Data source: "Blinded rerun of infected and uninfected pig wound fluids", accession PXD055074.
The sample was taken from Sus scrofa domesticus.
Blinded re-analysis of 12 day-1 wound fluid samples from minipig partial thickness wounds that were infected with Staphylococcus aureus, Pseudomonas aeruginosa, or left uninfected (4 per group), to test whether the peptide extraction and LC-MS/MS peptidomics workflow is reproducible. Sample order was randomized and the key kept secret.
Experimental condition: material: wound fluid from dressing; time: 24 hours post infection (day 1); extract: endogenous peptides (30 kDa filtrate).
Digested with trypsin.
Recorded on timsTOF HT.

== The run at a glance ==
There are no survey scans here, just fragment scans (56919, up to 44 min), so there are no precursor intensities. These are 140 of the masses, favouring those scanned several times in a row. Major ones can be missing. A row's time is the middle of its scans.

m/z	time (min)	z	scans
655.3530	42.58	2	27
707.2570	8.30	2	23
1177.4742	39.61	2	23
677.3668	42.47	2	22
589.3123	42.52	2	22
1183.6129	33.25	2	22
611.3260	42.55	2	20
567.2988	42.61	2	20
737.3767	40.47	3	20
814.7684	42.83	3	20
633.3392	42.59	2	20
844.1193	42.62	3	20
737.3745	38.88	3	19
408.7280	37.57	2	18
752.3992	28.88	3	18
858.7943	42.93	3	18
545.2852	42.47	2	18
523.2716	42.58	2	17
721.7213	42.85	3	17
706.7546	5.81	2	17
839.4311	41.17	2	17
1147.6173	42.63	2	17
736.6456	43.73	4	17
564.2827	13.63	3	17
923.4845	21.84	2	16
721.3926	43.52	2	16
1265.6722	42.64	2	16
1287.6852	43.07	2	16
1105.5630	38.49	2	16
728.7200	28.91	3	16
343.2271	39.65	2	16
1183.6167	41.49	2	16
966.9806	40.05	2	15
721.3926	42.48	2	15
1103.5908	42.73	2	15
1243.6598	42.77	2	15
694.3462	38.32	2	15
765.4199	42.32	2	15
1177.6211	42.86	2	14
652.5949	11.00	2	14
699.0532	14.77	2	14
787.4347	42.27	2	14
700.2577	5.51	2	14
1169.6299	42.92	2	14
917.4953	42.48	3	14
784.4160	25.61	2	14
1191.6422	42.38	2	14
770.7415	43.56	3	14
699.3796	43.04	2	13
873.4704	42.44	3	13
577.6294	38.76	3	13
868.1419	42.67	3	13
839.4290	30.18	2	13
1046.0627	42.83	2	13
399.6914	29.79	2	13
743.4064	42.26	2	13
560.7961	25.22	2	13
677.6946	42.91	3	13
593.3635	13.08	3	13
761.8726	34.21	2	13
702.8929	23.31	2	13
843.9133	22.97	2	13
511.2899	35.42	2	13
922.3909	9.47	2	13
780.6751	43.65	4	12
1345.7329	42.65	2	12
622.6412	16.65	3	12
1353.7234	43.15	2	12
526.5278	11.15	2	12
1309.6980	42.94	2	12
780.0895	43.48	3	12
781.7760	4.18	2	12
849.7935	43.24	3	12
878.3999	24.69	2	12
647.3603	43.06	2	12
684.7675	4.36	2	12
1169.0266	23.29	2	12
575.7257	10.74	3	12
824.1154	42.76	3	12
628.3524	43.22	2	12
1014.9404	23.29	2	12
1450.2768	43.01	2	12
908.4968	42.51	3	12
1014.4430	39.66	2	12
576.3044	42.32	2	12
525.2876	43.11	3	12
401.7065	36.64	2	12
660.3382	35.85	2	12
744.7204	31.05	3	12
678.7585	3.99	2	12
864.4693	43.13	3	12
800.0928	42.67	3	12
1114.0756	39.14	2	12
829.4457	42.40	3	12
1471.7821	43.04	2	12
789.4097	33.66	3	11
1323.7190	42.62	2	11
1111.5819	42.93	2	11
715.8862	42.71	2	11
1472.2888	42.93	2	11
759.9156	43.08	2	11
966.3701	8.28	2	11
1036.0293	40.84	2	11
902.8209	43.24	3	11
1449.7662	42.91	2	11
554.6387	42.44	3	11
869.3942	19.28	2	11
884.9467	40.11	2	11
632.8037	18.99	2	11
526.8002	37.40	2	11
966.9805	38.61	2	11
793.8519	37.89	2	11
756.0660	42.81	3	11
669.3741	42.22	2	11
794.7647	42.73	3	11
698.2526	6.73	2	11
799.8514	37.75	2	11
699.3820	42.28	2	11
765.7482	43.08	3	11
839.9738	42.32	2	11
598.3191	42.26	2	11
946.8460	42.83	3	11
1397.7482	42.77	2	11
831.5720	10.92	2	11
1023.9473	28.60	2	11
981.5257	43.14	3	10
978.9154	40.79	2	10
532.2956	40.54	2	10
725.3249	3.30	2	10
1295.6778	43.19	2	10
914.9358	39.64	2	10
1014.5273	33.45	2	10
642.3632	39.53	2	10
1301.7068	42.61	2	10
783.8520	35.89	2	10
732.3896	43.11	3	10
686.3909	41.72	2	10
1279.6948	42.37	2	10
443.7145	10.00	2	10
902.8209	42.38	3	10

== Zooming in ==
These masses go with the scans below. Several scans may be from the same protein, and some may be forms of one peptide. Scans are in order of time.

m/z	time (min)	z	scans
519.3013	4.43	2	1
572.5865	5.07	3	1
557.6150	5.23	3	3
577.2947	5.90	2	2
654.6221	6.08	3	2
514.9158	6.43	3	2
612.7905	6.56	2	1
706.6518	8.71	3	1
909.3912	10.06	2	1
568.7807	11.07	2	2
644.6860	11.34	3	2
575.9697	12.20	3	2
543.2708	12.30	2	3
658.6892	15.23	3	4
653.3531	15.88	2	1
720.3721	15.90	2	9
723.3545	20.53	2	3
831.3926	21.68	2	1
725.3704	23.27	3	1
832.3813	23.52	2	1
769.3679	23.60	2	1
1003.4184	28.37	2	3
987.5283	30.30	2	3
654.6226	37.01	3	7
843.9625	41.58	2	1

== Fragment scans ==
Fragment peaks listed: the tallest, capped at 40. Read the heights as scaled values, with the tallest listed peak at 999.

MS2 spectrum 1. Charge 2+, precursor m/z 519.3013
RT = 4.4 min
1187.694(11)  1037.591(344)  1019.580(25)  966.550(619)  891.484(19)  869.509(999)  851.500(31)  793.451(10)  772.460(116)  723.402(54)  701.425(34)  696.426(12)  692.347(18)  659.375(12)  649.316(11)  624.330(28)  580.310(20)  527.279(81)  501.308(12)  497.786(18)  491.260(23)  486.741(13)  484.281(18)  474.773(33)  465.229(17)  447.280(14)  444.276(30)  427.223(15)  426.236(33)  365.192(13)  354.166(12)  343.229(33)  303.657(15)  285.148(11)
Top hit: APPAEKTPVK, probability 99%
Assignments:
1187.694(11)[n/a]  1037.591(344)[prec]  1019.580(25)[n/a]  966.550(619)[y9]  891.484(19)[b9]  869.509(999)[y8]  851.500(31)[y8-H2O]  793.451(10)[n/a]  772.460(116)[y7]  723.402(54)[n/a]  701.425(34)[y6]  696.426(12)[n/a]  692.347(18)[n/a]  659.375(12)[n/a]  649.316(11)[n/a]  624.330(28)[int PPAEKT]  580.310(20)[n/a]  527.279(81)[int PAEKT]  501.308(12)[n/a]  497.786(18)[n/a]  491.260(23)[n/a]  486.741(13)[n/a]  484.281(18)[n/a]  474.773(33)[y9-H2O 2+]  465.229(17)[n/a]  447.280(14)[n/a]  444.276(30)[y4]  427.223(15)[n/a]  426.236(33)[n/a]  365.192(13)[n/a]  354.166(12)[n/a]  343.229(33)[y3]  303.657(15)[n/a]  285.148(11)[n/a]

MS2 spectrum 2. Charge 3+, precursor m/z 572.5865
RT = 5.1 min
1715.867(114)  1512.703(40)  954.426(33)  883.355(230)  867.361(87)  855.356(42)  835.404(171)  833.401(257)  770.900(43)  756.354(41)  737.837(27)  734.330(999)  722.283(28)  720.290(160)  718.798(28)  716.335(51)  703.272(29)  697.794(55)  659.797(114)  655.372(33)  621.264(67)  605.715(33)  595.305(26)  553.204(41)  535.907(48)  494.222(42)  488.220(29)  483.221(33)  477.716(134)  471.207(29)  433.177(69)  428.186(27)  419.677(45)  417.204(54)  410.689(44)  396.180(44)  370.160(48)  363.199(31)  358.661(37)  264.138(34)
Top hit: GM[+15.9949]GQKDSYVGDEAQSK, probability 85%; alternatively anything else, probability 15%
Assignments:
1715.867(114)[n/a]  1512.703(40)[n/a]  954.426(33)[n/a]  883.355(230)[b8]  867.361(87)[n/a]  855.356(42)[n/a]  835.404(171)[n/a]  833.401(257)[y8]  770.900(43)[n/a]  756.354(41)[y14 2+]  737.837(27)[n/a]  734.330(999)[y7]  722.283(28)[n/a]  720.290(160)[b7]  718.798(28)[n/a]  716.335(51)[n/a]  703.272(29)[b7-NH3]  697.794(55)[n/a]  659.797(114)[n/a]  655.372(33)[n/a]  621.264(67)[n/a]  605.715(33)[n/a]  595.305(26)[n/a]  553.204(41)[n/a]  535.907(48)[n/a]  494.222(42)[int KDSY]  488.220(29)[n/a]  483.221(33)[n/a]  477.716(134)[n/a]  471.207(29)[n/a]  433.177(69)[b8-H2O 2+]  428.186(27)[n/a]  419.677(45)[n/a]  417.204(54)[y8 2+]  410.689(44)[n/a]  396.180(44)[n/a]  370.160(48)[n/a]  363.199(31)[n/a]  358.661(37)[y7-H2O 2+]  264.138(34)[n/a]

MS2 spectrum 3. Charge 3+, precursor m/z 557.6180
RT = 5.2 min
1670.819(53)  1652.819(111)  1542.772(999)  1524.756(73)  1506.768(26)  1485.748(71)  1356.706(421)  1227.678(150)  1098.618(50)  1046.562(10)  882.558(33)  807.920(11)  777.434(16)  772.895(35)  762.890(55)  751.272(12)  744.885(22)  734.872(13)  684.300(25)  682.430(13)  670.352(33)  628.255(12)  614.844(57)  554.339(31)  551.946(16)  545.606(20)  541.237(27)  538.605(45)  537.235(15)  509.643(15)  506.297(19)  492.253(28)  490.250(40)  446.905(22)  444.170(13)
Top hit: GAGEEESESLKPRPGK, probability 99%
Assignments:
1670.819(53)[prec]  1652.819(111)[n/a]  1542.772(999)[y14]  1524.756(73)[b15]  1506.768(26)[n/a]  1485.748(71)[y13]  1356.706(421)[y12]  1227.678(150)[y11]  1098.618(50)[y10]  1046.562(10)[n/a]  882.558(33)[y8]  807.920(11)[n/a]  777.434(16)[n/a]  772.895(35)[n/a]  762.890(55)[y14-H2O 2+]  751.272(12)[n/a]  744.885(22)[n/a]  734.872(13)[y13-NH3 2+]  684.300(25)[n/a]  682.430(13)[y6]  670.352(33)[y12-NH3 2+]  628.255(12)[n/a]  614.844(57)[n/a]  554.339(31)[y5]  551.946(16)[prec-NH3 3+]  545.606(20)[n/a]  541.237(27)[n/a]  538.605(45)[y15 3+]  537.235(15)[n/a]  509.643(15)[n/a]  506.297(19)[y9 2+]  492.253(28)[n/a]  490.250(40)[n/a]  446.905(22)[n/a]  444.170(13)[b5]

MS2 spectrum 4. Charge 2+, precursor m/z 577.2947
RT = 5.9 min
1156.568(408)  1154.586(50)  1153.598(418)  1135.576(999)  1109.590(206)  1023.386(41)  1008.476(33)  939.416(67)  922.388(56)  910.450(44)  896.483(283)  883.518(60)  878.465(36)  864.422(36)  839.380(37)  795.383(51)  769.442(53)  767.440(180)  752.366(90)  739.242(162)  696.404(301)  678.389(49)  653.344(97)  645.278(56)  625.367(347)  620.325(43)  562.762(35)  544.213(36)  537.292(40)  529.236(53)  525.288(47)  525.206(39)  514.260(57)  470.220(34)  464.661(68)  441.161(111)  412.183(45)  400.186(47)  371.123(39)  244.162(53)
Top hit: QEEAAGGPVAPK, probability 99%
Assignments:
1156.568(408)[n/a]  1154.586(50)[n/a]  1153.598(418)[n/a]  1135.576(999)[n/a]  1109.590(206)[n/a]  1023.386(41)[n/a]  1008.476(33)[n/a]  939.416(67)[n/a]  922.388(56)[n/a]  910.450(44)[n/a]  896.483(283)[y10]  883.518(60)[n/a]  878.465(36)[y10-H2O]  864.422(36)[n/a]  839.380(37)[n/a]  795.383(51)[n/a]  769.442(53)[n/a]  767.440(180)[y9]  752.366(90)[n/a]  739.242(162)[n/a]  696.404(301)[y8]  678.389(49)[n/a]  653.344(97)[n/a]  645.278(56)[n/a]  625.367(347)[y7]  620.325(43)[n/a]  562.762(35)[n/a]  544.213(36)[n/a]  537.292(40)[n/a]  529.236(53)[n/a]  525.288(47)[n/a]  525.206(39)[n/a]  514.260(57)[n/a]  470.220(34)[n/a]  464.661(68)[n/a]  441.161(111)[b4-NH3]  412.183(45)[n/a]  400.186(47)[n/a]  371.123(39)[n/a]  244.162(53)[y2]

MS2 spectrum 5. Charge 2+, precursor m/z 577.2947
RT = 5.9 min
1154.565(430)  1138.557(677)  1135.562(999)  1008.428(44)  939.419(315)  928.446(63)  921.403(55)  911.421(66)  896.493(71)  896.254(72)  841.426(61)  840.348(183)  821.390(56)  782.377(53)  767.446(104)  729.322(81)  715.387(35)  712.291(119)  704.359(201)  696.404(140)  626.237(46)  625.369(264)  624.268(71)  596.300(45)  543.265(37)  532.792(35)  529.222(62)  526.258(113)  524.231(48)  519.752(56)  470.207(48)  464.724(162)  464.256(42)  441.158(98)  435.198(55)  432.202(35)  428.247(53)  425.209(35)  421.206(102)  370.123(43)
The same precursor as scan 4 and at about the same time. The peaks in common include that scan's y7, y8, y9 and y10.
Top hit: QEEAAGGPVAPK, probability 90%
Assignments:
1154.565(430)[n/a]  1138.557(677)[n/a]  1135.562(999)[n/a]  1008.428(44)[n/a]  939.419(315)[n/a]  928.446(63)[n/a]  921.403(55)[n/a]  911.421(66)[n/a]  896.493(71)[y10]  896.254(72)[n/a]  841.426(61)[n/a]  840.348(183)[n/a]  821.390(56)[b9-H2O]  782.377(53)[n/a]  767.446(104)[y9]  729.322(81)[n/a]  715.387(35)[n/a]  712.291(119)[n/a]  704.359(201)[n/a]  696.404(140)[y8]  626.237(46)[b7-NH3]  625.369(264)[y7]  624.268(71)[n/a]  596.300(45)[n/a]  543.265(37)[n/a]  532.792(35)[n/a]  529.222(62)[b5]  526.258(113)[n/a]  524.231(48)[n/a]  519.752(56)[n/a]  470.207(48)[n/a]  464.724(162)[n/a]  464.256(42)[n/a]  441.158(98)[b4-NH3]  435.198(55)[n/a]  432.202(35)[n/a]  428.247(53)[n/a]  425.209(35)[n/a]  421.206(102)[n/a]  370.123(43)[b3-NH3]

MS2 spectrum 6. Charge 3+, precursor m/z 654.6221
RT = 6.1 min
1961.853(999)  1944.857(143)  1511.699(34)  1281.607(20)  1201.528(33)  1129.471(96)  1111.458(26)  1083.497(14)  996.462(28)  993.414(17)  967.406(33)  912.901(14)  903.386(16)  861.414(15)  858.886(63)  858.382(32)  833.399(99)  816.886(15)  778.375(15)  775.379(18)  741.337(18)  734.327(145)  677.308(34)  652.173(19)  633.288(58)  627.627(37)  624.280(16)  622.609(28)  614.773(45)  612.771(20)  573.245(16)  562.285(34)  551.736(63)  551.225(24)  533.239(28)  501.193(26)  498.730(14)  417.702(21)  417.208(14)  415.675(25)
Relative to scan 2, this peptide measures about 246.11 Da heavier. Shared peaks include that scan's y7, y8 and y8 2+. Moved by the same mass: scan 2's b8 to 1129.471 (b10 here).
Top hit: M[+15.9949]VGM[+15.9949]GQKDSYVGDEAQSK, probability 90%
Assignments:
1961.853(999)[prec]  1944.857(143)[n/a]  1511.699(34)[y14]  1281.607(20)[n/a]  1201.528(33)[n/a]  1129.471(96)[b10]  1111.458(26)[b10-H2O]  1083.497(14)[y10]  996.462(28)[y9]  993.414(17)[n/a]  967.406(33)[n/a]  912.901(14)[n/a]  903.386(16)[n/a]  861.414(15)[n/a]  858.886(63)[y16 2+ isotope]  858.382(32)[y16 2+]  833.399(99)[y8]  816.886(15)[n/a]  778.375(15)[n/a]  775.379(18)[n/a]  741.337(18)[n/a]  734.327(145)[y7]  677.308(34)[y6]  652.173(19)[n/a]  633.288(58)[prec-CH4SO 3+]  627.627(37)[n/a]  624.280(16)[n/a]  622.609(28)[n/a]  614.773(45)[b11 2+]  612.771(20)[n/a]  573.245(16)[n/a]  562.285(34)[y5]  551.736(63)[n/a]  551.225(24)[n/a]  533.239(28)[y10-H2O 2+]  501.193(26)[n/a]  498.730(14)[y9 2+]  417.702(21)[n/a]  417.208(14)[y8 2+]  415.675(25)[n/a]

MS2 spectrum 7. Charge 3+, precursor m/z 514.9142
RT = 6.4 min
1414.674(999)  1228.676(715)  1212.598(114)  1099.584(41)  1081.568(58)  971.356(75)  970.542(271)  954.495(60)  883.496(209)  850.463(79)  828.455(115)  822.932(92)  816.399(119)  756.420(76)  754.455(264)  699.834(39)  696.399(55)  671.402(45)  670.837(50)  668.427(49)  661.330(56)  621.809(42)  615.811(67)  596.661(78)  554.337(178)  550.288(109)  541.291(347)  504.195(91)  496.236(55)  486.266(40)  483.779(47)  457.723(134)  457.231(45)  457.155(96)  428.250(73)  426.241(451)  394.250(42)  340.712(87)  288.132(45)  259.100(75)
Against scan 3, this peptide measures about 128.11 Da lighter. Moved by the same mass: that scan's y8 to 754.455 (y7 here), y11 to 1099.584 (y10 here), y14 to 1414.674 (y13 here).
Top hit: GAGEEESESLKPRPG, probability 99%
Assignments:
1414.674(999)[y13]  1228.676(715)[n/a]  1212.598(114)[n/a]  1099.584(41)[y10]  1081.568(58)[y10-H2O]  971.356(75)[n/a]  970.542(271)[n/a]  954.495(60)[n/a]  883.496(209)[y8]  850.463(79)[n/a]  828.455(115)[n/a]  822.932(92)[n/a]  816.399(119)[n/a]  756.420(76)[n/a]  754.455(264)[y7]  699.834(39)[n/a]  696.399(55)[n/a]  671.402(45)[n/a]  670.837(50)[n/a]  668.427(49)[n/a]  661.330(56)[n/a]  621.809(42)[n/a]  615.811(67)[n/a]  596.661(78)[n/a]  554.337(178)[y5]  550.288(109)[y10 2+]  541.291(347)[y10-H2O 2+]  504.195(91)[n/a]  496.236(55)[n/a]  486.266(40)[n/a]  483.779(47)[n/a]  457.723(134)[n/a]  457.231(45)[n/a]  457.155(96)[n/a]  428.250(73)[n/a]  426.241(451)[y4]  394.250(42)[n/a]  340.712(87)[n/a]  288.132(45)[n/a]  259.100(75)[n/a]

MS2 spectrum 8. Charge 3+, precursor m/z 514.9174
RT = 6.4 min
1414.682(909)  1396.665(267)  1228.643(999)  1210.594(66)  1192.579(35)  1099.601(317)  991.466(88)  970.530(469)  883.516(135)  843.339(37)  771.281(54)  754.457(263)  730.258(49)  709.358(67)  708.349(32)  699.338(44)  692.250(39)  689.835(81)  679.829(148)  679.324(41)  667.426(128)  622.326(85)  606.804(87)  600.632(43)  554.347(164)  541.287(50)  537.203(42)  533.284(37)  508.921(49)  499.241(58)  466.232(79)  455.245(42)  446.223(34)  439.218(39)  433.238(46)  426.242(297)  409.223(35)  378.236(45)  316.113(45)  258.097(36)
The same precursor as scan 7 and at about the same time. Recurring here: that scan's y4, y5, y7, y8 and y13.
Top hit: GAGEEESESLKPRPG, probability 99%
Assignments:
1414.682(909)[y13]  1396.665(267)[y13-H2O]  1228.643(999)[n/a]  1210.594(66)[y11-H2O]  1192.579(35)[n/a]  1099.601(317)[n/a]  991.466(88)[n/a]  970.530(469)[y9]  883.516(135)[y8]  843.339(37)[n/a]  771.281(54)[b8-H2O]  754.457(263)[y7]  730.258(49)[n/a]  709.358(67)[n/a]  708.349(32)[n/a]  699.338(44)[y13-NH3 2+]  692.250(39)[n/a]  689.835(81)[n/a]  679.829(148)[n/a]  679.324(41)[y12 2+]  667.426(128)[y6]  622.326(85)[n/a]  606.804(87)[n/a]  600.632(43)[n/a]  554.347(164)[y5]  541.287(50)[y10-H2O 2+]  537.203(42)[n/a]  533.284(37)[n/a]  508.921(49)[prec-H2O 3+]  499.241(58)[n/a]  466.232(79)[n/a]  455.245(42)[n/a]  446.223(34)[n/a]  439.218(39)[n/a]  433.238(46)[n/a]  426.242(297)[y4]  409.223(35)[y4-NH3]  378.236(45)[n/a]  316.113(45)[int GEE]  258.097(36)[n/a]

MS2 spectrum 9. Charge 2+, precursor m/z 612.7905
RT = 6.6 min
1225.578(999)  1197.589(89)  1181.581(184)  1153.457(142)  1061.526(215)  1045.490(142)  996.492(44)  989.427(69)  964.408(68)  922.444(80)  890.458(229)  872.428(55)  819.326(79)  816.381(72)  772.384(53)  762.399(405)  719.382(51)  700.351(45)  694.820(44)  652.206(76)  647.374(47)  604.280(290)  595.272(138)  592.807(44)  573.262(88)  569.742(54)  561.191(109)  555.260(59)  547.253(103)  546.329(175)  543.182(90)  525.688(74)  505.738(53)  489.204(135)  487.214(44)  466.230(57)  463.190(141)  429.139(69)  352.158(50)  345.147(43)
Top hit: YGNQDTASQLK, probability 99%
Assignments:
1225.578(999)[n/a]  1197.589(89)[n/a]  1181.581(184)[n/a]  1153.457(142)[n/a]  1061.526(215)[y10]  1045.490(142)[n/a]  996.492(44)[n/a]  989.427(69)[n/a]  964.408(68)[n/a]  922.444(80)[n/a]  890.458(229)[y8]  872.428(55)[n/a]  819.326(79)[b8-H2O]  816.381(72)[n/a]  772.384(53)[n/a]  762.399(405)[y7]  719.382(51)[n/a]  700.351(45)[n/a]  694.820(44)[n/a]  652.206(76)[n/a]  647.374(47)[y6]  604.280(290)[prec-NH3 2+]  595.272(138)[n/a]  592.807(44)[n/a]  573.262(88)[n/a]  569.742(54)[n/a]  561.191(109)[b5-NH3]  555.260(59)[n/a]  547.253(103)[n/a]  546.329(175)[y5]  543.182(90)[n/a]  525.688(74)[n/a]  505.738(53)[n/a]  489.204(135)[n/a]  487.214(44)[n/a]  466.230(57)[n/a]  463.190(141)[b4]  429.139(69)[n/a]  352.158(50)[n/a]  345.147(43)[n/a]

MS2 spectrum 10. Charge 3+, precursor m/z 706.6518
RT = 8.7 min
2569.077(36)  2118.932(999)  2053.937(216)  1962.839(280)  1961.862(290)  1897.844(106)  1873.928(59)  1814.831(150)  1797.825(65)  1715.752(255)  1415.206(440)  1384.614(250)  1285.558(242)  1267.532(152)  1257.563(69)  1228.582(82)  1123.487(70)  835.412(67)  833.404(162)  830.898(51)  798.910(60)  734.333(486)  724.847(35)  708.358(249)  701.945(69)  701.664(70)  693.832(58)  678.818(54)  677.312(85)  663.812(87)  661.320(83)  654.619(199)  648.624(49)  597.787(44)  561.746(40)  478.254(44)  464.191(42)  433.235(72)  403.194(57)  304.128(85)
Against scan 6, this peptide measures about 156.09 Da heavier. Recurring here: that scan's y6, y7 and y8. Moved by the same mass: that scan's b10 to 1285.558 (b12 here).
Top hit: GVM[+15.9949]VGM[+15.9949]GQKDSYVGDEAQSK, probability 90%
Assignments:
2569.077(36)[n/a]  2118.932(999)[n/a]  2053.937(216)[n/a]  1962.839(280)[n/a]  1961.862(290)[y18]  1897.844(106)[n/a]  1873.928(59)[n/a]  1814.831(150)[y17]  1797.825(65)[y17-NH3]  1715.752(255)[y16]  1415.206(440)[n/a]  1384.614(250)[b13]  1285.558(242)[b12]  1267.532(152)[b12-H2O]  1257.563(69)[a12]  1228.582(82)[n/a]  1123.487(70)[n/a]  835.412(67)[n/a]  833.404(162)[y8]  830.898(51)[n/a]  798.910(60)[n/a]  734.333(486)[y7]  724.847(35)[n/a]  708.358(249)[n/a]  701.945(69)[n/a]  701.664(70)[n/a]  693.832(58)[n/a]  678.818(54)[n/a]  677.312(85)[y6]  663.812(87)[y12 2+]  661.320(83)[n/a]  654.619(199)[y18 3+]  648.624(49)[n/a]  597.787(44)[n/a]  561.746(40)[b11 2+]  478.254(44)[n/a]  464.191(42)[n/a]  433.235(72)[y4]  403.194(57)[b4]  304.128(85)[b3]

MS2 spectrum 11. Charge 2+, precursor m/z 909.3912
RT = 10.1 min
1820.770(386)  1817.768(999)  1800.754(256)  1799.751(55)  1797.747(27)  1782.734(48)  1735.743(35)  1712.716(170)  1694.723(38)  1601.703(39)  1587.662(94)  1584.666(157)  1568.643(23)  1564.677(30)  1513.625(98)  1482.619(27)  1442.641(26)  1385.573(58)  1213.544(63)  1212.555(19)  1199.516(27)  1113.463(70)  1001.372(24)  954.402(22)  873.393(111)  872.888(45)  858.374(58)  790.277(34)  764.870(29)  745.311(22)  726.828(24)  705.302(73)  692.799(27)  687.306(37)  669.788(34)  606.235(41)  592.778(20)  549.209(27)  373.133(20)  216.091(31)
Top hit: MVGM[+15.9949]GQKDSYVGDEAQS, probability 95%; alternatively M[+15.9949]VGMGQKDSYVGDEAQS, probability 5%
Assignments (first sequence):
1820.770(386)[n/a]  1817.768(999)[prec]  1800.754(256)[n/a]  1799.751(55)[n/a]  1797.747(27)[n/a]  1782.734(48)[n/a]  1735.743(35)[n/a]  1712.716(170)[b16]  1694.723(38)[b16-H2O]  1601.703(39)[n/a]  1587.662(94)[y15]  1584.666(157)[b15]  1568.643(23)[n/a]  1564.677(30)[n/a]  1513.625(98)[b14]  1482.619(27)[n/a]  1442.641(26)[n/a]  1385.573(58)[n/a]  1213.544(63)[n/a]  1212.555(19)[b11]  1199.516(27)[n/a]  1113.463(70)[b10]  1001.372(24)[n/a]  954.402(22)[n/a]  873.393(111)[n/a]  872.888(45)[n/a]  858.374(58)[n/a]  790.277(34)[n/a]  764.870(29)[n/a]  745.311(22)[n/a]  726.828(24)[n/a]  705.302(73)[y7]  692.799(27)[b13 2+]  687.306(37)[y7-H2O]  669.788(34)[n/a]  606.235(41)[y6]  592.778(20)[n/a]  549.209(27)[y5]  373.133(20)[int GDEA]  216.091(31)[n/a]

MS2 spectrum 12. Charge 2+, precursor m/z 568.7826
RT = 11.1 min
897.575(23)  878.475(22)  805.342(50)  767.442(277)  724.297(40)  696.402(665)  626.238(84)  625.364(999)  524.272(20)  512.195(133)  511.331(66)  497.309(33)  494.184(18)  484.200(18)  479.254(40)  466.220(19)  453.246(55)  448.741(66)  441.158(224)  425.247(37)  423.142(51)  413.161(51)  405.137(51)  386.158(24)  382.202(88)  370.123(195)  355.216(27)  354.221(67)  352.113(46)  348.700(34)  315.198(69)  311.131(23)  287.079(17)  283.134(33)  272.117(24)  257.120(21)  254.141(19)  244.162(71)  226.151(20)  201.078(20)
Against scan 4, the neutral mass is about 17.02 Da lighter. The peaks in common include that scan's y2, y7, y8 and y9.
Top hit: [-17.0265]-QEEAAGGPVAPK, probability 99%
Assignments:
897.575(23)[n/a]  878.475(22)[y10-H2O]  805.342(50)[b9-NH3]  767.442(277)[y9]  724.297(40)[n/a]  696.402(665)[y8]  626.238(84)[b7]  625.364(999)[y7]  524.272(20)[n/a]  512.195(133)[b5]  511.331(66)[y5]  497.309(33)[n/a]  494.184(18)[b5-H2O]  484.200(18)[a5]  479.254(40)[n/a]  466.220(19)[n/a]  453.246(55)[n/a]  448.741(66)[y10 2+]  441.158(224)[b4]  425.247(37)[n/a]  423.142(51)[b4-H2O]  413.161(51)[a4]  405.137(51)[n/a]  386.158(24)[n/a]  382.202(88)[n/a]  370.123(195)[b3]  355.216(27)[n/a]  354.221(67)[n/a]  352.113(46)[b3-H2O]  348.700(34)[y8 2+]  315.198(69)[y3]  311.131(23)[n/a]  287.079(17)[n/a]  283.134(33)[n/a]  272.117(24)[n/a]  257.120(21)[n/a]  254.141(19)[n/a]  244.162(71)[y2]  226.151(20)[n/a]  201.078(20)[n/a]

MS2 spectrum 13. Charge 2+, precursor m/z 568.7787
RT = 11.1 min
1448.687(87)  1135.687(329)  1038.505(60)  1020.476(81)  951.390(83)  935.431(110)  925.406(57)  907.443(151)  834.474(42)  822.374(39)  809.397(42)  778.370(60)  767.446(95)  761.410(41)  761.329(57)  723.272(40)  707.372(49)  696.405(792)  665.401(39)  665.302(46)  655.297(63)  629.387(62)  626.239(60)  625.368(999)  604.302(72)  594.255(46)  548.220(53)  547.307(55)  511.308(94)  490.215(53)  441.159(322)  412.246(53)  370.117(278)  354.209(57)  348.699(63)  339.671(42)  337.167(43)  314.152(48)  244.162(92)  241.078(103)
The same precursor as scan 12 and at about the same time. Shared peaks include that scan's b4, b7, y2, y7, y8, y8 2+ and y9.
Top hit: [-17.0265]-QEEAAGGPVAPK, probability 99%
Assignments:
1448.687(87)[n/a]  1135.687(329)[n/a]  1038.505(60)[n/a]  1020.476(81)[n/a]  951.390(83)[n/a]  935.431(110)[n/a]  925.406(57)[n/a]  907.443(151)[n/a]  834.474(42)[n/a]  822.374(39)[b9]  809.397(42)[n/a]  778.370(60)[n/a]  767.446(95)[y9]  761.410(41)[n/a]  761.329(57)[n/a]  723.272(40)[n/a]  707.372(49)[n/a]  696.405(792)[y8]  665.401(39)[n/a]  665.302(46)[n/a]  655.297(63)[n/a]  629.387(62)[n/a]  626.239(60)[b7]  625.368(999)[y7]  604.302(72)[n/a]  594.255(46)[n/a]  548.220(53)[n/a]  547.307(55)[n/a]  511.308(94)[n/a]  490.215(53)[n/a]  441.159(322)[b4]  412.246(53)[n/a]  370.117(278)[n/a]  354.209(57)[n/a]  348.699(63)[y8 2+]  339.671(42)[n/a]  337.167(43)[n/a]  314.152(48)[n/a]  244.162(92)[y2]  241.078(103)[b2]

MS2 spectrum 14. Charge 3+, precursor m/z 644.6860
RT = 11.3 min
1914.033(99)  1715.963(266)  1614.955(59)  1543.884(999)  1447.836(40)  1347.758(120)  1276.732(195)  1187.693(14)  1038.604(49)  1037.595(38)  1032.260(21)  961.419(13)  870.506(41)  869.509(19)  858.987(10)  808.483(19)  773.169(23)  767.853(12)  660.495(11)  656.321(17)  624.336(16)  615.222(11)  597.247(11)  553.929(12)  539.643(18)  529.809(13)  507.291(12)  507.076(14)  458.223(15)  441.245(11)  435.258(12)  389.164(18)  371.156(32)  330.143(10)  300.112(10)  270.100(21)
Top hit: SETAPVAPAAPAPAEKTPVK, probability 90%
Assignments:
1914.033(99)[n/a]  1715.963(266)[y18]  1614.955(59)[n/a]  1543.884(999)[y16]  1447.836(40)[n/a]  1347.758(120)[y14]  1276.732(195)[y13]  1187.693(14)[n/a]  1038.604(49)[y10 isotope]  1037.595(38)[y10]  1032.260(21)[n/a]  961.419(13)[n/a]  870.506(41)[n/a]  869.509(19)[y8]  858.987(10)[n/a]  808.483(19)[n/a]  773.169(23)[n/a]  767.853(12)[n/a]  660.495(11)[n/a]  656.321(17)[b7]  624.336(16)[int PAEKTP]  615.222(11)[n/a]  597.247(11)[n/a]  553.929(12)[n/a]  539.643(18)[n/a]  529.809(13)[n/a]  507.291(12)[int PVAPAA]  507.076(14)[n/a]  458.223(15)[n/a]  441.245(11)[n/a]  435.258(12)[y8 2+]  389.164(18)[b4]  371.156(32)[b4-H2O]  330.143(10)[n/a]  300.112(10)[n/a]  270.100(21)[n/a]

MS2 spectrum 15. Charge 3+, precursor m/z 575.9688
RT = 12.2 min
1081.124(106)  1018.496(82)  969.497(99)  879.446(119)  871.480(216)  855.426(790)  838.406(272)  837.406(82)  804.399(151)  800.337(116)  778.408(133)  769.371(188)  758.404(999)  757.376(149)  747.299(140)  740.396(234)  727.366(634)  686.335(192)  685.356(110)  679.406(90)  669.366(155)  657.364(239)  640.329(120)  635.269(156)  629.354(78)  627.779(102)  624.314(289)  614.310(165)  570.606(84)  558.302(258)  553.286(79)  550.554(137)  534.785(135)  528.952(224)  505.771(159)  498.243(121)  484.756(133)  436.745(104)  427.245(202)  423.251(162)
Top hit: TGKAAEVTIQSTGTFSK, probability 90%
Assignments:
1081.124(106)[n/a]  1018.496(82)[n/a]  969.497(99)[n/a]  879.446(119)[n/a]  871.480(216)[b9]  855.426(790)[y8]  838.406(272)[y8-NH3]  837.406(82)[y8-H2O]  804.399(151)[n/a]  800.337(116)[n/a]  778.408(133)[n/a]  769.371(188)[n/a]  758.404(999)[b8]  757.376(149)[n/a]  747.299(140)[n/a]  740.396(234)[b8-H2O]  727.366(634)[y7]  686.335(192)[n/a]  685.356(110)[n/a]  679.406(90)[n/a]  669.366(155)[n/a]  657.364(239)[b7]  640.329(120)[y6]  635.269(156)[n/a]  629.354(78)[n/a]  627.779(102)[n/a]  624.314(289)[n/a]  614.310(165)[b13-NH3 2+]  570.606(84)[n/a]  558.302(258)[n/a]  553.286(79)[n/a]  550.554(137)[n/a]  534.785(135)[b11-H2O 2+]  528.952(224)[n/a]  505.771(159)[n/a]  498.243(121)[n/a]  484.756(133)[y9 2+]  436.745(104)[n/a]  427.245(202)[b9-H2O 2+]  423.251(162)[n/a]

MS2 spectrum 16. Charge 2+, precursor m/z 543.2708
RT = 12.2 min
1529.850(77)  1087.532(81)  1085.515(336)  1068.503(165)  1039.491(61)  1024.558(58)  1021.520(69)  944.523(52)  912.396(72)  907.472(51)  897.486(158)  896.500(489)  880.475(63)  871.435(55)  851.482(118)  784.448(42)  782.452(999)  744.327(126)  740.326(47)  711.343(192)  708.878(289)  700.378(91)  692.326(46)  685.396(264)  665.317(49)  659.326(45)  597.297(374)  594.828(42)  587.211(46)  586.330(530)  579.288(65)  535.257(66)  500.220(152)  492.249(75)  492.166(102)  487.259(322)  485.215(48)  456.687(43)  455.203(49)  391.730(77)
Top hit: [+42.0106]-M[+15.9949]NPVVSQPR, probability 99%
Assignments:
1529.850(77)[n/a]  1087.532(81)[n/a]  1085.515(336)[n/a]  1068.503(165)[n/a]  1039.491(61)[n/a]  1024.558(58)[n/a]  1021.520(69)[n/a]  944.523(52)[n/a]  912.396(72)[n/a]  907.472(51)[n/a]  897.486(158)[n/a]  896.500(489)[y8]  880.475(63)[n/a]  871.435(55)[n/a]  851.482(118)[n/a]  784.448(42)[n/a]  782.452(999)[y7]  744.327(126)[n/a]  740.326(47)[n/a]  711.343(192)[n/a]  708.878(289)[n/a]  700.378(91)[n/a]  692.326(46)[n/a]  685.396(264)[y6]  665.317(49)[n/a]  659.326(45)[n/a]  597.297(374)[n/a]  594.828(42)[n/a]  587.211(46)[n/a]  586.330(530)[y5]  579.288(65)[n/a]  535.257(66)[n/a]  500.220(152)[b4]  492.249(75)[n/a]  492.166(102)[n/a]  487.259(322)[y4]  485.215(48)[n/a]  456.687(43)[n/a]  455.203(49)[n/a]  391.730(77)[y7 2+]

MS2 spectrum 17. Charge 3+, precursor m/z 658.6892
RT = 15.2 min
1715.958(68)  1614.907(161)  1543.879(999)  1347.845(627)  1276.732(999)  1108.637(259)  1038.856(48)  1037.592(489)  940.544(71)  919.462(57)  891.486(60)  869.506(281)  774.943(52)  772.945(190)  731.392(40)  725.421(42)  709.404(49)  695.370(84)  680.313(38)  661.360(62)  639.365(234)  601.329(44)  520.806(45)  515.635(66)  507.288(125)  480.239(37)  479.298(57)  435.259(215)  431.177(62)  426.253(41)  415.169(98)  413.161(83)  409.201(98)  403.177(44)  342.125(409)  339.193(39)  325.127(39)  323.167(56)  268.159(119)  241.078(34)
Against scan 14, this peptide measures about 42.01 Da heavier. Shared peaks include that scan's y8, y8 2+, y10, y13, y16 and y18. Moved by the same mass: that scan's b4 to 431.177.
Top hit: [+42.0106]-SETAPVAPAAPAPAEKTPVK, probability 90%
Assignments:
1715.958(68)[y18]  1614.907(161)[y17]  1543.879(999)[y16]  1347.845(627)[n/a]  1276.732(999)[y13]  1108.637(259)[y11]  1038.856(48)[n/a]  1037.592(489)[y10]  940.544(71)[y9]  919.462(57)[b10-H2O]  891.486(60)[n/a]  869.506(281)[y8]  774.943(52)[n/a]  772.945(190)[n/a]  731.392(40)[n/a]  725.421(42)[n/a]  709.404(49)[n/a]  695.370(84)[n/a]  680.313(38)[b7-H2O]  661.360(62)[n/a]  639.365(234)[n/a]  601.329(44)[n/a]  520.806(45)[n/a]  515.635(66)[n/a]  507.288(125)[int PVAPAA]  480.239(37)[n/a]  479.298(57)[n/a]  435.259(215)[y8 2+]  431.177(62)[b4]  426.253(41)[y8-H2O 2+]  415.169(98)[n/a]  413.161(83)[b4-H2O]  409.201(98)[n/a]  403.177(44)[n/a]  342.125(409)[b3-H2O]  339.193(39)[n/a]  325.127(39)[n/a]  323.167(56)[n/a]  268.159(119)[n/a]  241.078(34)[b2-H2O]

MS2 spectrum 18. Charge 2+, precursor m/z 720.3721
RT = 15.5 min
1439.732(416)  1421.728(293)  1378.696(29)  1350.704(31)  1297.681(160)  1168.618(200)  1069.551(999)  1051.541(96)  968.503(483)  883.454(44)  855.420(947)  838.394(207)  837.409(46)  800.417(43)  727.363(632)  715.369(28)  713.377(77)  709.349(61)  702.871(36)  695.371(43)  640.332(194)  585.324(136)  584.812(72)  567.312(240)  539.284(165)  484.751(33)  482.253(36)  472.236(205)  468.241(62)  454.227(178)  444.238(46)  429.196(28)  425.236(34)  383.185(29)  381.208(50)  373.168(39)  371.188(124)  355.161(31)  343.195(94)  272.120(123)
Relative to scan 15, the neutral mass is about 286.15 Da lighter. Shared peaks include that scan's y6, y7, y8 and y9 2+. Moved by the same mass: scan 15's b9 to 585.324 (b6 here).
Top hit: AAEVTIQSTGTFSK, probability 99%
Assignments:
1439.732(416)[prec]  1421.728(293)[n/a]  1378.696(29)[n/a]  1350.704(31)[y13-H2O]  1297.681(160)[y12]  1168.618(200)[y11]  1069.551(999)[y10]  1051.541(96)[y10-H2O]  968.503(483)[y9]  883.454(44)[b9-H2O]  855.420(947)[y8]  838.394(207)[y8-NH3]  837.409(46)[y8-H2O]  800.417(43)[b8]  727.363(632)[y7]  715.369(28)[n/a]  713.377(77)[b7]  709.349(61)[y7-H2O]  702.871(36)[n/a]  695.371(43)[b7-H2O]  640.332(194)[y6]  585.324(136)[b6]  584.812(72)[y11 2+]  567.312(240)[b6-H2O]  539.284(165)[y5]  484.751(33)[y9 2+]  482.253(36)[y4]  472.236(205)[b5]  468.241(62)[n/a]  454.227(178)[b5-H2O]  444.238(46)[n/a]  429.196(28)[n/a]  425.236(34)[n/a]  383.185(29)[n/a]  381.208(50)[y3]  373.168(39)[n/a]  371.188(124)[b4]  355.161(31)[n/a]  343.195(94)[a4]  272.120(123)[b3]

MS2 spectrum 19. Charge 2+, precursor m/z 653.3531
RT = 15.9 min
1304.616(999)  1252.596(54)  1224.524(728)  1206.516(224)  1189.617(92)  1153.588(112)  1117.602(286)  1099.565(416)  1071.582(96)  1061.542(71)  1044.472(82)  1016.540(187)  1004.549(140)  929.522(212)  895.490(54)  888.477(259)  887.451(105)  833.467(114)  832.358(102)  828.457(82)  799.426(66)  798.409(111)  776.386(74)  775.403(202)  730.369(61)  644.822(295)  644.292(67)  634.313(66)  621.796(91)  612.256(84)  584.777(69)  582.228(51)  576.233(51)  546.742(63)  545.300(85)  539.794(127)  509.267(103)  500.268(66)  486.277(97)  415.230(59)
Top hit: STITSREIQTAV, probability 80%; alternatively anything else, probability 20%
Assignments:
1304.616(999)[n/a]  1252.596(54)[n/a]  1224.524(728)[n/a]  1206.516(224)[n/a]  1189.617(92)[n/a]  1153.588(112)[n/a]  1117.602(286)[b10]  1099.565(416)[b10-H2O]  1071.582(96)[n/a]  1061.542(71)[n/a]  1044.472(82)[n/a]  1016.540(187)[b9]  1004.549(140)[y9]  929.522(212)[n/a]  895.490(54)[n/a]  888.477(259)[b8]  887.451(105)[n/a]  833.467(114)[n/a]  832.358(102)[n/a]  828.457(82)[n/a]  799.426(66)[y7-NH3]  798.409(111)[n/a]  776.386(74)[n/a]  775.403(202)[b7]  730.369(61)[n/a]  644.822(295)[n/a]  644.292(67)[n/a]  634.313(66)[n/a]  621.796(91)[n/a]  612.256(84)[n/a]  584.777(69)[n/a]  582.228(51)[n/a]  576.233(51)[n/a]  546.742(63)[n/a]  545.300(85)[n/a]  539.794(127)[n/a]  509.267(103)[n/a]  500.268(66)[b9-NH3 2+]  486.277(97)[n/a]  415.230(59)[n/a]

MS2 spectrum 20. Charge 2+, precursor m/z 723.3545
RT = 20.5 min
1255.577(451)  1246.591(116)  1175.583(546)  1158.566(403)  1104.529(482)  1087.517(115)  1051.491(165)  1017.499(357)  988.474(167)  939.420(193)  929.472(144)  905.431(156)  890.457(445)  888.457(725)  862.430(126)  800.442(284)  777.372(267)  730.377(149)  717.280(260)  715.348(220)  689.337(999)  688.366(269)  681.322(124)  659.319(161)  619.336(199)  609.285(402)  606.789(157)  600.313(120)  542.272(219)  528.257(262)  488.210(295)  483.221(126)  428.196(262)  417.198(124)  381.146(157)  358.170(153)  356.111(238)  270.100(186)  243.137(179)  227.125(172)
Top hit: AGAAASESLFISNHA, probability 99%
Assignments:
1255.577(451)[n/a]  1246.591(116)[y12]  1175.583(546)[y11]  1158.566(403)[n/a]  1104.529(482)[y10]  1087.517(115)[y10-NH3]  1051.491(165)[n/a]  1017.499(357)[y9]  988.474(167)[n/a]  939.420(193)[n/a]  929.472(144)[n/a]  905.431(156)[b10]  890.457(445)[n/a]  888.457(725)[y8]  862.430(126)[n/a]  800.442(284)[n/a]  777.372(267)[n/a]  730.377(149)[n/a]  717.280(260)[n/a]  715.348(220)[n/a]  689.337(999)[n/a]  688.366(269)[n/a]  681.322(124)[n/a]  659.319(161)[y13 2+]  619.336(199)[n/a]  609.285(402)[n/a]  606.789(157)[n/a]  600.313(120)[n/a]  542.272(219)[n/a]  528.257(262)[n/a]  488.210(295)[n/a]  483.221(126)[n/a]  428.196(262)[y4]  417.198(124)[int SESL]  381.146(157)[n/a]  358.170(153)[n/a]  356.111(238)[n/a]  270.100(186)[n/a]  243.137(179)[n/a]  227.125(172)[n/a]

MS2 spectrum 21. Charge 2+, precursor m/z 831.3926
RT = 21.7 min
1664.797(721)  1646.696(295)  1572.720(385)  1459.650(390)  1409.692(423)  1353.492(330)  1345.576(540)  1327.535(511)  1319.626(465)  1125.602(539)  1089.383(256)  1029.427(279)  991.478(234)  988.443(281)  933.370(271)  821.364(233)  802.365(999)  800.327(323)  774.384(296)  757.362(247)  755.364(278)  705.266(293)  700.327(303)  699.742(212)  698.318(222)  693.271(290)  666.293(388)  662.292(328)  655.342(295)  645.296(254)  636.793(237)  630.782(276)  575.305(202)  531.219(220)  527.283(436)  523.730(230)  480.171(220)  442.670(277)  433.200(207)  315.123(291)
Top hit: ENALVQM[+15.9949]ADGSQAQLA, probability 90%
Assignments:
1664.797(721)[n/a]  1646.696(295)[n/a]  1572.720(385)[n/a]  1459.650(390)[b14]  1409.692(423)[n/a]  1353.492(330)[n/a]  1345.576(540)[n/a]  1327.535(511)[n/a]  1319.626(465)[n/a]  1125.602(539)[n/a]  1089.383(256)[n/a]  1029.427(279)[n/a]  991.478(234)[n/a]  988.443(281)[b9]  933.370(271)[n/a]  821.364(233)[n/a]  802.365(999)[n/a]  800.327(323)[n/a]  774.384(296)[n/a]  757.362(247)[n/a]  755.364(278)[n/a]  705.266(293)[n/a]  700.327(303)[n/a]  699.742(212)[n/a]  698.318(222)[n/a]  693.271(290)[n/a]  666.293(388)[n/a]  662.292(328)[n/a]  655.342(295)[b6]  645.296(254)[n/a]  636.793(237)[n/a]  630.782(276)[n/a]  575.305(202)[n/a]  531.219(220)[n/a]  527.283(436)[b5]  523.730(230)[n/a]  480.171(220)[n/a]  442.670(277)[n/a]  433.200(207)[n/a]  315.123(291)[n/a]

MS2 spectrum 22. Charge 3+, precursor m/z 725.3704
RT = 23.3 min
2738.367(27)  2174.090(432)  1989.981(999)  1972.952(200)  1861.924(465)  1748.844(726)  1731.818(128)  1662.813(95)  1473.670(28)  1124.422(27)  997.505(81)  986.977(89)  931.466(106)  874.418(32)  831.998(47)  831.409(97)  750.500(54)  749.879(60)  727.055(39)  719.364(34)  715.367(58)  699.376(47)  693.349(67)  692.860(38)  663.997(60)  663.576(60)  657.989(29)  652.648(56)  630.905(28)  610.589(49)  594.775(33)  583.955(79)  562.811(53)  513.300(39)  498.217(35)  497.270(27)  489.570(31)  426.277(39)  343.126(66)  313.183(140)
Top hit: AIQISYNPEDLSKPDRIQS, probability 90%
Assignments:
2738.367(27)[n/a]  2174.090(432)[prec]  1989.981(999)[y17]  1972.952(200)[y17-NH3]  1861.924(465)[y16]  1748.844(726)[y15]  1731.818(128)[y15-NH3]  1662.813(95)[n/a]  1473.670(28)[n/a]  1124.422(27)[n/a]  997.505(81)[n/a]  986.977(89)[y17-NH3 2+]  931.466(106)[y16 2+]  874.418(32)[n/a]  831.998(47)[n/a]  831.409(97)[y14 2+]  750.500(54)[n/a]  749.879(60)[y13 2+]  727.055(39)[n/a]  719.364(34)[prec-H2O 3+]  715.367(58)[y6]  699.376(47)[n/a]  693.349(67)[n/a]  692.860(38)[y12 2+]  663.997(60)[y17 3+]  663.576(60)[n/a]  657.989(29)[n/a]  652.648(56)[n/a]  630.905(28)[n/a]  610.589(49)[n/a]  594.775(33)[n/a]  583.955(79)[n/a]  562.811(53)[n/a]  513.300(39)[b5]  498.217(35)[n/a]  497.270(27)[n/a]  489.570(31)[n/a]  426.277(39)[b4]  343.126(66)[n/a]  313.183(140)[b3]

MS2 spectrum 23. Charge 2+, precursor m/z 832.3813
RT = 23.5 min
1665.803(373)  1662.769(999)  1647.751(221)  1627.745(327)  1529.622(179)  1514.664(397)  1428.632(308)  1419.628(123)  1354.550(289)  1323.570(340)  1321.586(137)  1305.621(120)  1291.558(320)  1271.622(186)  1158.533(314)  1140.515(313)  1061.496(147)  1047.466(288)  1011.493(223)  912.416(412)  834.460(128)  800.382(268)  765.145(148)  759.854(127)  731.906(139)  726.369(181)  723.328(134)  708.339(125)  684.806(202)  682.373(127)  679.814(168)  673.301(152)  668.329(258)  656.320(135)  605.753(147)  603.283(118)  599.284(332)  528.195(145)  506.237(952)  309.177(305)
Top hit: no confident match

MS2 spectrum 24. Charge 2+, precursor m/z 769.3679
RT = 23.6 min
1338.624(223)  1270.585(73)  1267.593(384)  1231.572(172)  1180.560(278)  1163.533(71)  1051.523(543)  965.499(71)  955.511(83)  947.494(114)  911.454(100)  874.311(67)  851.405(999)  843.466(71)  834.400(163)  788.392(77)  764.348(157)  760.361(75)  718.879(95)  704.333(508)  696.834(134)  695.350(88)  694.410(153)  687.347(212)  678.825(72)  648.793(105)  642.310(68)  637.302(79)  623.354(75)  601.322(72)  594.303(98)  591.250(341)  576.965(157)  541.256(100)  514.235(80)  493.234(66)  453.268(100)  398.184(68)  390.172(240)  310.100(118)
Top hit: GAAASESLFISNHAY, probability 99%
Assignments:
1338.624(223)[y12]  1270.585(73)[n/a]  1267.593(384)[y11]  1231.572(172)[n/a]  1180.560(278)[y10]  1163.533(71)[y10-NH3]  1051.523(543)[y9]  965.499(71)[n/a]  955.511(83)[n/a]  947.494(114)[b10]  911.454(100)[n/a]  874.311(67)[n/a]  851.405(999)[y7]  843.466(71)[n/a]  834.400(163)[b9]  788.392(77)[n/a]  764.348(157)[n/a]  760.361(75)[prec-H2O 2+]  718.879(95)[n/a]  704.333(508)[y6]  696.834(134)[y13-NH3 2+]  695.350(88)[n/a]  694.410(153)[n/a]  687.347(212)[n/a]  678.825(72)[b14 2+]  648.793(105)[n/a]  642.310(68)[n/a]  637.302(79)[n/a]  623.354(75)[n/a]  601.322(72)[n/a]  594.303(98)[n/a]  591.250(341)[y5]  576.965(157)[n/a]  541.256(100)[n/a]  514.235(80)[n/a]  493.234(66)[n/a]  453.268(100)[n/a]  398.184(68)[n/a]  390.172(240)[y3]  310.100(118)[n/a]

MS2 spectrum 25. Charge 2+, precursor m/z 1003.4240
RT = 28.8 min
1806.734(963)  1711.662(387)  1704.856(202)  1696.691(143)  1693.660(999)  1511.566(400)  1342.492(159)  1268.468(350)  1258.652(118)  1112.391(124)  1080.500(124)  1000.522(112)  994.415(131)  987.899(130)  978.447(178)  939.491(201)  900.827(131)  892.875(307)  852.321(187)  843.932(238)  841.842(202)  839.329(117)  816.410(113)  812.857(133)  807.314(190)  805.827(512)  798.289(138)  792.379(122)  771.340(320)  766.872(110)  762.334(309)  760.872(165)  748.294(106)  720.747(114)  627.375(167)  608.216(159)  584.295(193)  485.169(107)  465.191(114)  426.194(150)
Top hit: SASGESGEM[+15.9949]MEGVDQVTLY, probability 45%; alternatively anything else, probability 55%
Assignments:
1806.734(963)[b18-H2O]  1711.662(387)[b17]  1704.856(202)[n/a]  1696.691(143)[n/a]  1693.660(999)[b17-H2O]  1511.566(400)[b15]  1342.492(159)[n/a]  1268.468(350)[b13]  1258.652(118)[n/a]  1112.391(124)[b11]  1080.500(124)[n/a]  1000.522(112)[n/a]  994.415(131)[prec-H2O 2+]  987.899(130)[n/a]  978.447(178)[n/a]  939.491(201)[n/a]  900.827(131)[n/a]  892.875(307)[n/a]  852.321(187)[b9]  843.932(238)[n/a]  841.842(202)[n/a]  839.329(117)[n/a]  816.410(113)[n/a]  812.857(133)[n/a]  807.314(190)[n/a]  805.827(512)[n/a]  798.289(138)[n/a]  792.379(122)[n/a]  771.340(320)[n/a]  766.872(110)[n/a]  762.334(309)[n/a]  760.872(165)[n/a]  748.294(106)[n/a]  720.747(114)[n/a]  627.375(167)[n/a]  608.216(159)[n/a]  584.295(193)[n/a]  485.169(107)[n/a]  465.191(114)[n/a]  426.194(150)[n/a]

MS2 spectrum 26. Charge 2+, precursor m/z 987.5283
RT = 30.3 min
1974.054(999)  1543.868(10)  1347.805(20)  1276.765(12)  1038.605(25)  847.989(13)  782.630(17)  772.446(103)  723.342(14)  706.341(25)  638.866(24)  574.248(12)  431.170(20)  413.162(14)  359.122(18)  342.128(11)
Top hit: [+42.0106]-SETAPVAPAAPAPAEKTPVK, probability 60%; alternatively anything else, probability 40%
Assignments:
1974.054(999)[prec]  1543.868(10)[y16]  1347.805(20)[n/a]  1276.765(12)[n/a]  1038.605(25)[n/a]  847.989(13)[n/a]  782.630(17)[n/a]  772.446(103)[y7]  723.342(14)[n/a]  706.341(25)[n/a]  638.866(24)[y13 2+]  574.248(12)[n/a]  431.170(20)[b4]  413.162(14)[b4-H2O]  359.122(18)[n/a]  342.128(11)[b3-H2O]

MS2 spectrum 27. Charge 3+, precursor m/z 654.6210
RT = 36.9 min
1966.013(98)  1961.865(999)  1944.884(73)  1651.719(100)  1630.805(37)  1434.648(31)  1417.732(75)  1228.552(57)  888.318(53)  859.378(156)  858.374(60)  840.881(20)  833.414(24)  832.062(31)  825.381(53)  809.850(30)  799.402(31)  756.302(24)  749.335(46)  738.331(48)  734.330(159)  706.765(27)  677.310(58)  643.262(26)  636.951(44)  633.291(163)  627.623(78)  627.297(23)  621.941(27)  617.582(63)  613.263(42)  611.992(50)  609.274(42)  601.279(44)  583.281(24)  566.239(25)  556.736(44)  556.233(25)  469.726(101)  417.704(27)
The same precursor as scan 6, but 31 min later. The peaks in common include that scan's y6, y7, y8 and y16 2+.
Top hit: M[+15.9949]VGM[+15.9949]GQKDSYVGDEAQSK, probability 60%; alternatively anything else, probability 40%
Assignments:
1966.013(98)[n/a]  1961.865(999)[prec]  1944.884(73)[n/a]  1651.719(100)[n/a]  1630.805(37)[n/a]  1434.648(31)[n/a]  1417.732(75)[n/a]  1228.552(57)[b11]  888.318(53)[n/a]  859.378(156)[n/a]  858.374(60)[y16 2+]  840.881(20)[n/a]  833.414(24)[y8]  832.062(31)[n/a]  825.381(53)[n/a]  809.850(30)[n/a]  799.402(31)[n/a]  756.302(24)[b14-H2O 2+]  749.335(46)[n/a]  738.331(48)[n/a]  734.330(159)[y7]  706.765(27)[n/a]  677.310(58)[y6]  643.262(26)[n/a]  636.951(44)[n/a]  633.291(163)[prec-CH4SO 3+]  627.623(78)[n/a]  627.297(23)[n/a]  621.941(27)[n/a]  617.582(63)[n/a]  613.263(42)[n/a]  611.992(50)[n/a]  609.274(42)[n/a]  601.279(44)[n/a]  583.281(24)[n/a]  566.239(25)[n/a]  556.736(44)[n/a]  556.233(25)[b10-H2O 2+]  469.726(101)[n/a]  417.704(27)[n/a]

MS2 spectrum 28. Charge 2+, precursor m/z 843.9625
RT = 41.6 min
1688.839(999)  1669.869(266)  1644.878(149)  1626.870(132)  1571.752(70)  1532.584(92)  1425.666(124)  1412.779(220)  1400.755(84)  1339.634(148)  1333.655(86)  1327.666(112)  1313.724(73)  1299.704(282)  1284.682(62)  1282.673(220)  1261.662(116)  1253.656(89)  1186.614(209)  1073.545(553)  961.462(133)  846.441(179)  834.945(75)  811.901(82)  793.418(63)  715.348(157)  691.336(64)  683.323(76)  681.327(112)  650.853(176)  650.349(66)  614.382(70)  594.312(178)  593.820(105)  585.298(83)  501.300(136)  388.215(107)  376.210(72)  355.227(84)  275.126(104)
Top hit: KFQVNNDNLLLLQQ, probability 75%; alternatively anything else, probability 25%
Assignments:
1688.839(999)[n/a]  1669.869(266)[n/a]  1644.878(149)[n/a]  1626.870(132)[n/a]  1571.752(70)[n/a]  1532.584(92)[n/a]  1425.666(124)[n/a]  1412.779(220)[b12]  1400.755(84)[n/a]  1339.634(148)[n/a]  1333.655(86)[n/a]  1327.666(112)[n/a]  1313.724(73)[n/a]  1299.704(282)[b11]  1284.682(62)[n/a]  1282.673(220)[b11-NH3]  1261.662(116)[n/a]  1253.656(89)[n/a]  1186.614(209)[b10]  1073.545(553)[b9]  961.462(133)[n/a]  846.441(179)[n/a]  834.945(75)[prec-H2O 2+]  811.901(82)[n/a]  793.418(63)[n/a]  715.348(157)[n/a]  691.336(64)[n/a]  683.323(76)[n/a]  681.327(112)[n/a]  650.853(176)[n/a]  650.349(66)[b11 2+]  614.382(70)[y5]  594.312(178)[n/a]  593.820(105)[b10 2+]  585.298(83)[b10-NH3 2+]  501.300(136)[y4]  388.215(107)[y3]  376.210(72)[n/a]  355.227(84)[n/a]  275.126(104)[n/a]

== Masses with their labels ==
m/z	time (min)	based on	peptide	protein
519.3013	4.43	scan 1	APPAEKTPVK	a variant or close relative of H2BC9
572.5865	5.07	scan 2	GM[+15.9949]GQKDSYVGDEAQSK	ACTB (or a close relative)
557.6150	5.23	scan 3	GAGEEESESLKPRPGK	Antileukoproteinase (A0A4X1TUW7)
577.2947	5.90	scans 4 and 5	QEEAAGGPVAPK	VASP
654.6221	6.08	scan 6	M[+15.9949]VGM[+15.9949]GQKDSYVGDEAQSK	ACTB (or a close relative)
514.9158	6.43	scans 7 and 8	GAGEEESESLKPRPG	Antileukoproteinase (A0A4X1TUW7)
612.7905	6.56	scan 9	YGNQDTASQLK	Inter-alpha-trypsin inhibitor heavy chain H2 (A0A480SNX9)
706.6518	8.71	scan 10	GVM[+15.9949]VGM[+15.9949]GQKDSYVGDEAQSK	ACTB (or a close relative)
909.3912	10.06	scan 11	MVGM[+15.9949]GQKDSYVGDEAQS (site uncertain)	ACTB (or a close relative)
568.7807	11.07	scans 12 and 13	[-17.0265]-QEEAAGGPVAPK	VASP
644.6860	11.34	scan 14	SETAPVAPAAPAPAEKTPVK	H2BC9
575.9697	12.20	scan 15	TGKAAEVTIQSTGTFSK	A2M
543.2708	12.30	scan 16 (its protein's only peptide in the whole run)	[+42.0106]-M[+15.9949]NPVVSQPR	Placenta-specific gene 8 protein (A0A4X1TNM1) (rests on one peptide)
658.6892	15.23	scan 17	[+42.0106]-SETAPVAPAAPAPAEKTPVK	H2BC9
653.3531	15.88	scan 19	STITSREIQTAV (uncertain)	H2BC9, if the peptide is right
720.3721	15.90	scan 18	AAEVTIQSTGTFSK	A2M
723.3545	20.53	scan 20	AGAAASESLFISNHA	ALDOA
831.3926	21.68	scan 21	ENALVQM[+15.9949]ADGSQAQLA	PTBP1
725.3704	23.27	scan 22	AIQISYNPEDLSKPDRIQS	FGG
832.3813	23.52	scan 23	not assigned	-
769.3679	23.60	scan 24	GAAASESLFISNHAY	ALDOA
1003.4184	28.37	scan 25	SASGESGEM[+15.9949]MEGVDQVTLY (only a guess)	Inter-alpha-trypsin inhibitor heavy chain H2 (A0A480SNX9), if the peptide is right
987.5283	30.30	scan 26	[+42.0106]-SETAPVAPAAPAPAEKTPVK (uncertain)	H2BC9, if the peptide is right
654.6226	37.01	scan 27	M[+15.9949]VGM[+15.9949]GQKDSYVGDEAQSK (uncertain)	ACTB (or a close relative), if the peptide is right
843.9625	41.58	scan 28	KFQVNNDNLLLLQQ (uncertain)	A2M, if the peptide is right

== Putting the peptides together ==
- Scans 1, 14 and 17: 2 peptides of Histone H2B (H2BC9, A0A8D0R4J0) or of its close relatives. Scans 19 and 26 may belong here too.
- Scans 2, 6, 10 and 11: 4 peptides of Actin, cytoplasmic 1 (ACTB, Q6QAQ1). These scans cover residues 42-61 of its 375 residues. Each could also come from a close relative. Scan 27 may belong here too.
- Scans 3, 7 and 8: 2 peptides of Antileukoproteinase (LOC100512873, A0A4X1TUW7). These scans cover residues 25-40 of its 157 residues.
- Scans 15 and 18: 2 peptides of Alpha-2-macroglobulin (A2M, A0A8D1JCS4). These scans cover residues 1325-1341 of its 1526 residues. Scan 28 may belong here too.
- Scans 20 and 24: 2 peptides of Fructose-bisphosphate aldolase (ALDOA, A0A8D1HN75). These scans cover residues 521-536 of its 536 residues.